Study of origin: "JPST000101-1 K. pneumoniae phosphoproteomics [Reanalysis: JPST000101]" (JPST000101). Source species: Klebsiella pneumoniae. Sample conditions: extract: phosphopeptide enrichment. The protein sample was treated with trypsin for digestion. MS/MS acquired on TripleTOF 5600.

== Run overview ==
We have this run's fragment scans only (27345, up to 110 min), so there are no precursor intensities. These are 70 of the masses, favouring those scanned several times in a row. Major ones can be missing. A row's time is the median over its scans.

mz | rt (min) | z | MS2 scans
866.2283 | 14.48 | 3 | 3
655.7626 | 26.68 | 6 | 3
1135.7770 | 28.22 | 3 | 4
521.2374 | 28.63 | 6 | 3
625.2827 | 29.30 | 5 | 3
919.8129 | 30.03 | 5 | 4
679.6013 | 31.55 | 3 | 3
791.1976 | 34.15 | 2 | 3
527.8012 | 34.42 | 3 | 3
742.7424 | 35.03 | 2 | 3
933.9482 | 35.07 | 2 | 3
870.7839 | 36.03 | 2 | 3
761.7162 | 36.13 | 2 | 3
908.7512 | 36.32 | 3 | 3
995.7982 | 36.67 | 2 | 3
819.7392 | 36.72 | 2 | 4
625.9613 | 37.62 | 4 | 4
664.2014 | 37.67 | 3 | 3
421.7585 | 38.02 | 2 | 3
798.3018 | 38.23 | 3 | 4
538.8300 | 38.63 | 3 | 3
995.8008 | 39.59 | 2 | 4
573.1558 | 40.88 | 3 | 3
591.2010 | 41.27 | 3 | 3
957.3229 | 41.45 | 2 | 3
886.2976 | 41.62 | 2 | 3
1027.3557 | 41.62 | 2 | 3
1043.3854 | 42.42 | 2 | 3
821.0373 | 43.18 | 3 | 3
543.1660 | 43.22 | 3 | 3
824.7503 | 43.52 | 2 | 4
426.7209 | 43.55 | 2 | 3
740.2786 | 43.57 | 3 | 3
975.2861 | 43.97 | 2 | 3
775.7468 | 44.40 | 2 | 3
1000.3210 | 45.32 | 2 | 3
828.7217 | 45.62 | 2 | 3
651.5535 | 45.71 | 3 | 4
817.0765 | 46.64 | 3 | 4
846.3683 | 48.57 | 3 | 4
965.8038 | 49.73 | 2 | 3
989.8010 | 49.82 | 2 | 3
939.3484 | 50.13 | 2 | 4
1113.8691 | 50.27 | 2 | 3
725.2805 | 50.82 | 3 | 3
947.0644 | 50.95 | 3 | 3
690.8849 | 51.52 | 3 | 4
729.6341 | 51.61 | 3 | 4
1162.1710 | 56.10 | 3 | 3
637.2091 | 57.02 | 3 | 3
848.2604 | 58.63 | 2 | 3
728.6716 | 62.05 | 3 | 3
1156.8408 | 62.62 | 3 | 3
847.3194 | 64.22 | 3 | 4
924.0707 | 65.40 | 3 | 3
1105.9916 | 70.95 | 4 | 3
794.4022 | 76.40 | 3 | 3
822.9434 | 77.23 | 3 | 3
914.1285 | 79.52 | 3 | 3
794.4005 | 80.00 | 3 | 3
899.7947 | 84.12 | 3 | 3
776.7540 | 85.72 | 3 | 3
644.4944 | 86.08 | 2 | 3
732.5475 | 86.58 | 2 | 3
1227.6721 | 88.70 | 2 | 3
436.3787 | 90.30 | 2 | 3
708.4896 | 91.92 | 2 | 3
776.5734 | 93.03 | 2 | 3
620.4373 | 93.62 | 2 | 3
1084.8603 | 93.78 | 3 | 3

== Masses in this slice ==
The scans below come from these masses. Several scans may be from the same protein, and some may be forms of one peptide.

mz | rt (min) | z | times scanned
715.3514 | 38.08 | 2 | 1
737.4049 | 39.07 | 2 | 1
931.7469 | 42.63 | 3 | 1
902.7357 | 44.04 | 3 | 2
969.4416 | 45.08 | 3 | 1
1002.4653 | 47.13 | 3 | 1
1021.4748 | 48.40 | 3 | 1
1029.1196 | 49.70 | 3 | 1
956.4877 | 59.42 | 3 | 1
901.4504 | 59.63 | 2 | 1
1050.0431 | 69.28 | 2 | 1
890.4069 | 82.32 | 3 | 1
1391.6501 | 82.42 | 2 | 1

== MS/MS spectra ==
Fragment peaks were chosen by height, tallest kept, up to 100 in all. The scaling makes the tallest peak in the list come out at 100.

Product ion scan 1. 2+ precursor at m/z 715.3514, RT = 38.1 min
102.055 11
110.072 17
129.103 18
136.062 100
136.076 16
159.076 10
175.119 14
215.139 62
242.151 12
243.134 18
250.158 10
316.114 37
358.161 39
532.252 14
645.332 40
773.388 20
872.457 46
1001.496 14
What each peak is: {"102.055": "immonium E", "175.119": "y1+", "215.139": "a2+", "242.151": "internal QL", "243.134": "b2+", "316.114": "internal EDA", "358.161": "b3+", "532.252": "y4+", "645.332": "y5+", "773.388": "y6+", "872.457": "y7+", "1001.496": "y8+"}
Candidate sequences:
1. LEDAEVQLENNR [0.99]
Protein: Protein YicC (yicC, A0AB74GK06)

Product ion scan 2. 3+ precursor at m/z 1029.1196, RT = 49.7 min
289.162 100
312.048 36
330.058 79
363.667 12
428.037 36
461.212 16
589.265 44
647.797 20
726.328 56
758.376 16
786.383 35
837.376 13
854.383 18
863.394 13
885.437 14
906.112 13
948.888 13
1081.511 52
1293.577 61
What each peak is: {"289.162": "y2+", "363.667": "y6++", "461.212": "y4+", "589.265": "y5+", "726.328": "y6+", "786.383": "b7+", "854.383": "y7+", "885.437": "b8+", "1081.511": "y10+", "1293.577": "y12+"}
Candidate sequences:
1. VLSDSHFVFYNNTTS(ph)PDGAVQHQGDNR [0.70]
2. VLSDSHFVFYNNT(ph)TSPDGAVQHQGDNR [0.10]
3. VLSDSHFVFYNNTT(ph)SPDGAVQHQGDNR [0.05]
4. VLSDSHFVFY(ph)NNTTSPDGAVQHQGDNR [0.05]
Protein: Chemical-damaging agent resistance protein C (terE, A0A2U8T1Z9)

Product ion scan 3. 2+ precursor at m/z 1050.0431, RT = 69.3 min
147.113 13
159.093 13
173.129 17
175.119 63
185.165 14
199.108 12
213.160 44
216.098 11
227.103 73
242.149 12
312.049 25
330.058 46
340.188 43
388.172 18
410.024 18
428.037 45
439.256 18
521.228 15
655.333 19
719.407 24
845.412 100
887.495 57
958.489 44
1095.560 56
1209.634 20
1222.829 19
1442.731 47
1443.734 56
What each peak is: none made
Candidate sequences: unassigned

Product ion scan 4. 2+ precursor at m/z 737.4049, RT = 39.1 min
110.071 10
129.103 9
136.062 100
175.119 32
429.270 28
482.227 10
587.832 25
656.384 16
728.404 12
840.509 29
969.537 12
What each peak is: {"175.119": "y1+", "728.404": "precursor-H2O++", "840.509": "b8+", "969.537": "b9+"}
Candidate sequences:
1. VIDSRLVGEGSSVR [0.60]
Protein: Transcriptional repressor NrdR (nrdR, A6T5E6), if the peptide is right

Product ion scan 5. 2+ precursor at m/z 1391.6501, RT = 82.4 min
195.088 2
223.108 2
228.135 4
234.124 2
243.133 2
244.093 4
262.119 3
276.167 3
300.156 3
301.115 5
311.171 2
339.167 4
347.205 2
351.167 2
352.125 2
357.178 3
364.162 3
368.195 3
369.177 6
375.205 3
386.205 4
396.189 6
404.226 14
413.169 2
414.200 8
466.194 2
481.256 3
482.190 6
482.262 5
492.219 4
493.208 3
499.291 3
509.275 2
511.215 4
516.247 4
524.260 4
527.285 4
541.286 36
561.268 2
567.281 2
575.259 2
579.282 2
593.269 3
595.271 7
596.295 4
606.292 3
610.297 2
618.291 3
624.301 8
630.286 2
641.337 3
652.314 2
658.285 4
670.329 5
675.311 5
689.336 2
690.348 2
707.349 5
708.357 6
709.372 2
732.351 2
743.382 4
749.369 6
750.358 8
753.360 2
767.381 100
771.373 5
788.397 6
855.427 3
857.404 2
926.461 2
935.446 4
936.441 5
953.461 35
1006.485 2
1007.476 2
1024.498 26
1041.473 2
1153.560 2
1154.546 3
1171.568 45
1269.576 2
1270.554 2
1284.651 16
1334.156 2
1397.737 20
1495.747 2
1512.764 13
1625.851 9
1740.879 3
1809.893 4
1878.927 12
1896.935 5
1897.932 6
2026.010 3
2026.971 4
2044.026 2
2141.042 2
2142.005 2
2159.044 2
What each peak is: {"195.088": "internal HG", "228.135": "b3+", "234.124": "internal NF-CO", "243.133": "internal EL", "244.093": "internal GGE", "262.119": "internal NF", "276.167": "y2+", "300.156": "internal GEL", "301.115": "internal GGGE", "339.167": "internal ELN-H2O", "347.205": "y3+", "357.178": "internal ELN", "364.162": "internal PEH", "375.205": "internal LNF", "386.205": "a5+", "396.189": "b5-H2O+", "404.226": "y4+", "414.200": "b5+", "492.219": "internal PEHGA", "499.291": "a6+", "509.275": "b6-H2O+", "524.260": "y5-NH3+", "527.285": "b6+", "541.286": "y5+", "593.269": "internal PEHGAT", "624.301": "b7-NH3+", "652.314": "y6-H2O+", "670.329": "y6+", "749.369": "y7-H2O+", "750.358": "y7-NH3+", "767.381": "y7+", "771.373": "b8-NH3+", "788.397": "b8+", "935.446": "y8-H2O+", "936.441": "y8-NH3+", "953.461": "y8+", "1006.485": "y9-H2O+", "1007.476": "y9-NH3+", "1024.498": "y9+", "1153.560": "y10-H2O+", "1154.546": "y10-NH3+", "1171.568": "y10+", "1269.576": "y22-NH3++", "1284.651": "y11+", "1397.737": "y12+", "1495.747": "y13-NH3+", "1512.764": "y13+", "1625.851": "y14+", "1740.879": "y15+", "1809.893": "y16-H3PO4+", "1896.935": "y17-H3PO4+", "1897.932": "y17-H3PO4+ 13C"}
Candidate sequences:
1. LGGGELNFSS(ph)DIDLIFAWPEHGATR [0.70]
2. LGGGELNFS(ph)SDIDLIFAWPEHGATR [0.25]
Protein: Bifunctional glutamine synthetase adenylyltransferase/adenylyl-removing enzyme (glnE, A6TE32)

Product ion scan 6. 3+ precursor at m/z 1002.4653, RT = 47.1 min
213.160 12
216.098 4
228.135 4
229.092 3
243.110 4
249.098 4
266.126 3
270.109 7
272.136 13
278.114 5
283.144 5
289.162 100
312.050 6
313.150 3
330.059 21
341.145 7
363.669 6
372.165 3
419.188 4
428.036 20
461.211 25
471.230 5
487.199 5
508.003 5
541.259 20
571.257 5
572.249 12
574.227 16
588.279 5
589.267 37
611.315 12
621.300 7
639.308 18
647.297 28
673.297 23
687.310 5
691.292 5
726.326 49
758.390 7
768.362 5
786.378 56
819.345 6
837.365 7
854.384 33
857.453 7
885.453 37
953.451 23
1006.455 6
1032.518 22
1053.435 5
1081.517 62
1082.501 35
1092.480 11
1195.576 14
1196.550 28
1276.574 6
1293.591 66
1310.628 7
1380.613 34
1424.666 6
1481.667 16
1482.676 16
What each peak is: {"213.160": "b2+", "216.098": "internal NT", "228.135": "internal VQ", "229.092": "internal NN", "266.126": "internal QH", "270.109": "internal PDG", "272.136": "y2-NH3+", "278.114": "internal YN", "289.162": "y2+", "341.145": "internal PDGA", "363.669": "y6++", "372.165": "internal SHF", "419.188": "y7-NH3++", "461.211": "y4+", "541.259": "y10++", "571.257": "y5-H2O+", "572.249": "y5-NH3+", "589.267": "y5+", "611.315": "a6+", "621.300": "b6-H2O+", "639.308": "b6+", "647.297": "y12++", "726.326": "y6+", "768.362": "b7-H2O+", "786.378": "b7+", "837.365": "y7-NH3+", "854.384": "y7+", "857.453": "a8+", "885.453": "b8+", "953.451": "y8+", "1032.518": "b9+", "1081.517": "y10+", "1195.576": "b10+", "1196.550": "y11+", "1276.574": "y12-NH3+", "1293.591": "y12+", "1380.613": "y13+", "1481.667": "y14+", "1482.676": "y14+ 13C"}
Candidate sequences:
1. VLSDSHFVFYNNTTSPDGAVQHQGDNR [0.99]
Protein: Chemical-damaging agent resistance protein C (terE, A0A2U8T1Z9)

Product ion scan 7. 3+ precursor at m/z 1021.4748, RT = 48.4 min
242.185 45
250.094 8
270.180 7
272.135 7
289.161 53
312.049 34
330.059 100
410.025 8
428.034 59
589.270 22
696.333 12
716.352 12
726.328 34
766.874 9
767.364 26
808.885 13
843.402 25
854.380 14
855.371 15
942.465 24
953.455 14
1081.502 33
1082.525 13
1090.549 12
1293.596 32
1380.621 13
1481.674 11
Against scan 6, this peptide measures about 57.03 Da heavier. Recurring here: scan 6's y5+, y6+, y7+, y8+, y10+, y12+, y13+ and y14+. Moved by the same mass: that scan's b2+ to 270.180, b6+ to 696.333, b7+ to 843.402, b8+ to 942.465.
What each peak is: {"242.185": "a2+", "270.180": "b2+", "272.135": "y2-NH3+", "289.161": "y2+", "589.270": "y5+", "696.333": "b6+", "726.328": "y6+", "843.402": "b7+", "854.380": "y7+", "942.465": "b8+", "953.455": "y8+", "1081.502": "y10+", "1293.596": "y12+", "1380.621": "y13+", "1481.674": "y14+"}
Candidate sequences:
1. (cam)-VLSDSHFVFYNNTTSPDGAVQHQGDNR [0.75]
Protein: Chemical-damaging agent resistance protein C (terE, A0A2U8T1Z9), if the peptide is right

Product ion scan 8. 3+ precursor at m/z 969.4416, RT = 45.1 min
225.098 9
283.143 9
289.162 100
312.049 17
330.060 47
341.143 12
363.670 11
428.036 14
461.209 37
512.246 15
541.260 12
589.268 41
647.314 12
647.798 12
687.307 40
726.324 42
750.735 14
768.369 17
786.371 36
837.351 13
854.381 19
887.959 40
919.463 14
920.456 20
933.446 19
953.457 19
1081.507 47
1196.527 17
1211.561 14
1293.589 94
Against scan 6, this peptide measures about 99.07 Da lighter. The peaks in common include that scan's y6+, y6++, y7+, y8+, y10+, y10++, y11+ and y12+. Shifted by that mass: that scan's b7+ to 687.307 (b6+ here), b8+ to 786.371 (b7+ here), b9+ to 933.446 (b8+ here).
What each peak is: {"225.098": "internal SH", "289.162": "y2+", "341.143": "internal PDGA", "363.670": "y6++", "461.209": "y4+", "541.260": "y10++", "589.268": "y5+", "687.307": "b6+", "726.324": "y6+", "768.369": "b7-H2O+", "786.371": "b7+", "837.351": "y7-NH3+", "854.381": "y7+", "933.446": "b8+", "953.457": "y8+", "1081.507": "y10+", "1196.527": "y11+", "1293.589": "y12+"}
Candidate sequences:
1. LSDSHFVFYNNTTSPDGAVQHQGDNR [0.90]
Protein: Chemical-damaging agent resistance protein C (terE, A0A2U8T1Z9)

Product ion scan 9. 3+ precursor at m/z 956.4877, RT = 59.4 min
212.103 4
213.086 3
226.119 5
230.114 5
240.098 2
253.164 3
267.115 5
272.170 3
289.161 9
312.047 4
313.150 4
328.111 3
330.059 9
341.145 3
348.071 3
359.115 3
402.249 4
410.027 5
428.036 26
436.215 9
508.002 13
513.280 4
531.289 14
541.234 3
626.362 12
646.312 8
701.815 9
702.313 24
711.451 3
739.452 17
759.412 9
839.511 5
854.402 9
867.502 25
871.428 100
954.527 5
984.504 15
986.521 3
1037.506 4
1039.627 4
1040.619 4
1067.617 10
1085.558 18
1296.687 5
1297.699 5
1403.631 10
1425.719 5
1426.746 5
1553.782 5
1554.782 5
What each peak is: {"212.103": "internal QT-H2O", "226.119": "internal PQ", "230.114": "internal QT", "253.164": "b2-NH3+", "289.161": "y2+", "341.145": "internal PQD", "359.115": "internal NDE", "402.249": "y3+", "436.215": "y7++", "513.280": "b4+", "531.289": "y4+", "626.362": "b5+", "646.312": "y5+", "711.451": "a6+", "739.452": "b6+", "839.511": "a7+", "854.402": "y7-NH3+", "867.502": "b7+", "871.428": "y7+", "954.527": "b8+", "984.504": "y8+", "1039.627": "a9+", "1067.617": "b9+", "1085.558": "y9+", "1296.687": "b11+", "1297.699": "b11+ 13C", "1425.719": "b12+", "1553.782": "b13+", "1554.782": "b13+ 13C"}
Candidate sequences:
1. RLENLLQSINDEQTQTLPQDELNR [0.99]
Protein: Bifunctional glutamine synthetase adenylyltransferase/adenylyl-removing enzyme (glnE, A6TE32)

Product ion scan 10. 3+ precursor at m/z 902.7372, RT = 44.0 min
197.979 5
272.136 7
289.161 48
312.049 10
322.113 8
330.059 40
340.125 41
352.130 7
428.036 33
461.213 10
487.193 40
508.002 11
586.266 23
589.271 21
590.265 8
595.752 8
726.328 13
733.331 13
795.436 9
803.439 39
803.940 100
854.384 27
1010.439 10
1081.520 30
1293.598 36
Relative to scan 8, this peptide measures about 200.11 Da lighter. Shared peaks include scan 8's y2+, y4+, y5+, y6+, y7+, y10+ and y12+. Moved by the same mass: that scan's b6+ to 487.193 (b4+ here), b7+ to 586.266 (b5+ here), b8+ to 733.331 (b6+ here).
What each peak is: {"272.136": "y2-NH3+", "289.161": "y2+", "322.113": "b3-H2O+", "340.125": "b3+", "461.213": "y4+", "487.193": "b4+", "586.266": "b5+", "589.271": "y5+", "590.265": "y11-NH3++", "726.328": "y6+", "733.331": "b6+", "854.384": "y7+", "1010.439": "b8+", "1081.520": "y10+", "1293.598": "y12+"}
Candidate sequences:
1. DSHFVFYNNTTSPDGAVQHQGDNR [0.99]
Protein: Chemical-damaging agent resistance protein C (terE, A0A2U8T1Z9)

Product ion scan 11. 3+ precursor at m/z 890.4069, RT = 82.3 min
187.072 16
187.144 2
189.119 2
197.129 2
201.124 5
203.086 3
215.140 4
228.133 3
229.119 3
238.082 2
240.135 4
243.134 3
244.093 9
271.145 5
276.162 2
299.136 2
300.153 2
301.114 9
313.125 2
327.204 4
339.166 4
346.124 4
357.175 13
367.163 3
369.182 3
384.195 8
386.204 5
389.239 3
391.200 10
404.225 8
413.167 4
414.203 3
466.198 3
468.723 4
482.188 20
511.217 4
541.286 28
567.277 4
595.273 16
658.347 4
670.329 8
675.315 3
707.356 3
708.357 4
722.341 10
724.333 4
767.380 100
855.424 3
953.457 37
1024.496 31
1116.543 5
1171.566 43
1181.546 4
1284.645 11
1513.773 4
What each peak is: {"187.072": "internal GE", "201.124": "internal DI-CO", "215.140": "internal EL-CO", "228.133": "internal LN", "229.119": "internal DI", "243.134": "internal EL", "244.093": "internal GGE", "271.145": "y5++", "276.162": "y2+", "300.153": "internal GEL", "301.114": "b4+", "339.166": "internal ELN-H2O", "357.175": "internal ELN", "384.195": "y7++", "386.204": "a5+", "404.225": "y4+", "414.203": "b5+", "468.723": "y8-NH3++", "511.217": "b6-NH3+", "541.286": "y5+", "670.329": "y6+", "675.315": "b7+", "767.380": "y7+", "953.457": "y8+", "1024.496": "y9+", "1171.566": "y10+", "1284.645": "y11+"}
Candidate sequences:
1. GGGELNFS(ph)SDIDLIFAWPEHGATR [0.50]
2. GGGELNFSS(ph)DIDLIFAWPEHGATR [0.50]
Protein: Bifunctional glutamine synthetase adenylyltransferase/adenylyl-removing enzyme (glnE, A6TE32)

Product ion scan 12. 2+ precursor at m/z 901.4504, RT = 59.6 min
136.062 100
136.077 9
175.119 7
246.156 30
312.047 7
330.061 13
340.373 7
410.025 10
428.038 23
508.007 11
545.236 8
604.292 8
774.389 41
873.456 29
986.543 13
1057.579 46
What each peak is: {"175.119": "y1+", "246.156": "y2+", "545.236": "internal PSM(ox)NV", "774.389": "y7+", "873.456": "y8+", "986.543": "y9+", "1057.579": "y10+"}
Candidate sequences:
1. EAPSM(ox)NVALVGLGWDAR [0.90]
Protein: Chemical-damaging agent resistance protein C (terE, A0A2U8T1Z9)

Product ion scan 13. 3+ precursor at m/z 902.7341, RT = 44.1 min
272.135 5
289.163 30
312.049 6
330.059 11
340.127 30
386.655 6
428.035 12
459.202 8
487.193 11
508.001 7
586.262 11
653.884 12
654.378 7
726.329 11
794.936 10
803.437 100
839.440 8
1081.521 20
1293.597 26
The same precursor as scan 10 and at about the same time. Shared peaks include that scan's b3+, b4+, b5+, y2+, y6+, y10+ and y12+.
What each peak is: {"272.135": "y2-NH3+", "289.163": "y2+", "340.127": "b3+", "459.202": "a4+", "487.193": "b4+", "586.262": "b5+", "726.329": "y6+", "1081.521": "y10+", "1293.597": "y12+"}
Candidate sequences:
1. DSHFVFYNNTTSPDGAVQHQGDNR [0.90]
Protein: Chemical-damaging agent resistance protein C (terE, A0A2U8T1Z9)

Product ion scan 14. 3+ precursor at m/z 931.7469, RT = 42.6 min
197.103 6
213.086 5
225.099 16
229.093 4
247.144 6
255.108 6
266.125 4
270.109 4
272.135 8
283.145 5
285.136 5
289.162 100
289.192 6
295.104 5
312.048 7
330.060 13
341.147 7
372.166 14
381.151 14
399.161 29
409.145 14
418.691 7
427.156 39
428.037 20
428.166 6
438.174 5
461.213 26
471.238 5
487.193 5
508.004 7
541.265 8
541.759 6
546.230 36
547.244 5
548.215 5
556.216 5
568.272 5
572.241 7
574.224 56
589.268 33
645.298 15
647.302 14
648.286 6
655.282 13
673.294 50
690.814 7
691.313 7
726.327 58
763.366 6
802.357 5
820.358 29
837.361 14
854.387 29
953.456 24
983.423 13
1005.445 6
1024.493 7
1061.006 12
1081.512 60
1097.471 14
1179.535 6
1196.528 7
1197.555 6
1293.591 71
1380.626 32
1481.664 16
Against scan 10, this peptide measures about 87.03 Da heavier. The peaks in common include scan 10's y2+, y4+, y5+, y6+, y7+, y10+ and y12+. Moved by the same mass: scan 10's b3+ to 427.156 (b4+ here), b4+ to 574.224 (b5+ here), b5+ to 673.294 (b6+ here), b6+ to 820.358 (b7+ here), b8+ to 1097.471 (b9+ here).
What each peak is: {"197.103": "internal SH-CO", "213.086": "internal PD", "225.099": "internal SH", "229.093": "internal NN", "247.144": "internal FV", "266.125": "internal QH", "270.109": "internal PDG", "272.135": "y2-NH3+", "285.136": "internal HF", "289.162": "y2+", "341.147": "internal PDGA", "372.166": "internal SHF", "399.161": "a4+", "409.145": "b4-H2O+", "418.691": "y7-H2O++", "427.156": "b4+", "438.174": "internal HQGD", "461.213": "y4+", "471.238": "internal SHFV", "487.193": "internal DSHF", "541.265": "y10++", "546.230": "a5+", "556.216": "b5-H2O+", "568.272": "internal PDGAVQ", "572.241": "y5-NH3+", "574.224": "b5+", "589.268": "y5+", "645.298": "a6+", "647.302": "y12++", "655.282": "b6-H2O+", "673.294": "b6+", "690.814": "y13++", "691.313": "y13++ 13C", "726.327": "y6+", "802.357": "b7-H2O+", "820.358": "b7+", "837.361": "y7-NH3+", "854.387": "y7+", "953.456": "y8+", "983.423": "b8+", "1024.493": "y9+", "1081.512": "y10+", "1097.471": "b9+", "1196.528": "y11+", "1293.591": "y12+", "1380.626": "y13+", "1481.664": "y14+"}
Candidate sequences:
1. SDSHFVFYNNTTSPDGAVQHQGDNR [0.99]
Protein: Chemical-damaging agent resistance protein C (terE, A0A2U8T1Z9)

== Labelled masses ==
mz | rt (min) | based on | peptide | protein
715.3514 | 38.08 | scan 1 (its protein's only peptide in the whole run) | LEDAEVQLENNR | yicC (rests on one peptide)
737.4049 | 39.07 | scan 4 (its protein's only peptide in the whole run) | VIDSRLVGEGSSVR (uncertain) | nrdR, if the peptide is right (rests on one peptide)
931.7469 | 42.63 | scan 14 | SDSHFVFYNNTTSPDGAVQHQGDNR | terE
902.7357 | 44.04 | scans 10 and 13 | DSHFVFYNNTTSPDGAVQHQGDNR | terE
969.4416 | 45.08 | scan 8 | LSDSHFVFYNNTTSPDGAVQHQGDNR | terE
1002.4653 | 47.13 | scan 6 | VLSDSHFVFYNNTTSPDGAVQHQGDNR | terE
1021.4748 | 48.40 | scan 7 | (cam)-VLSDSHFVFYNNTTSPDGAVQHQGDNR (uncertain) | terE, if the peptide is right
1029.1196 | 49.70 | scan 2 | VLSDSHFVFYNNTTS(ph)PDGAVQHQGDNR (site uncertain) | terE
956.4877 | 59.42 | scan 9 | RLENLLQSINDEQTQTLPQDELNR | glnE
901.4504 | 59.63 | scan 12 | EAPSM(ox)NVALVGLGWDAR | terE
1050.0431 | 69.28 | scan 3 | no label | -
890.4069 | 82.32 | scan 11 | GGGELNFS(ph)SDIDLIFAWPEHGATR (site uncertain) | glnE
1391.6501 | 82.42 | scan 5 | LGGGELNFSS(ph)DIDLIFAWPEHGATR (site uncertain) | glnE

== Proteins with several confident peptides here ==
- Scans 2, 6, 8, 10, 12, 13 and 14: 5 peptides of Chemical-damaging agent resistance protein C (terE, A0A2U8T1Z9). These scans cover residues 16-32 and 54-80 of its 191 residues. Scan 7 may belong here too.
- Scans 5, 9 and 11: 3 peptides of Bifunctional glutamine synthetase adenylyltransferase/adenylyl-removing enzyme (glnE, A6TE32). These scans cover residues 163-187 and 379-402 of its 945 residues.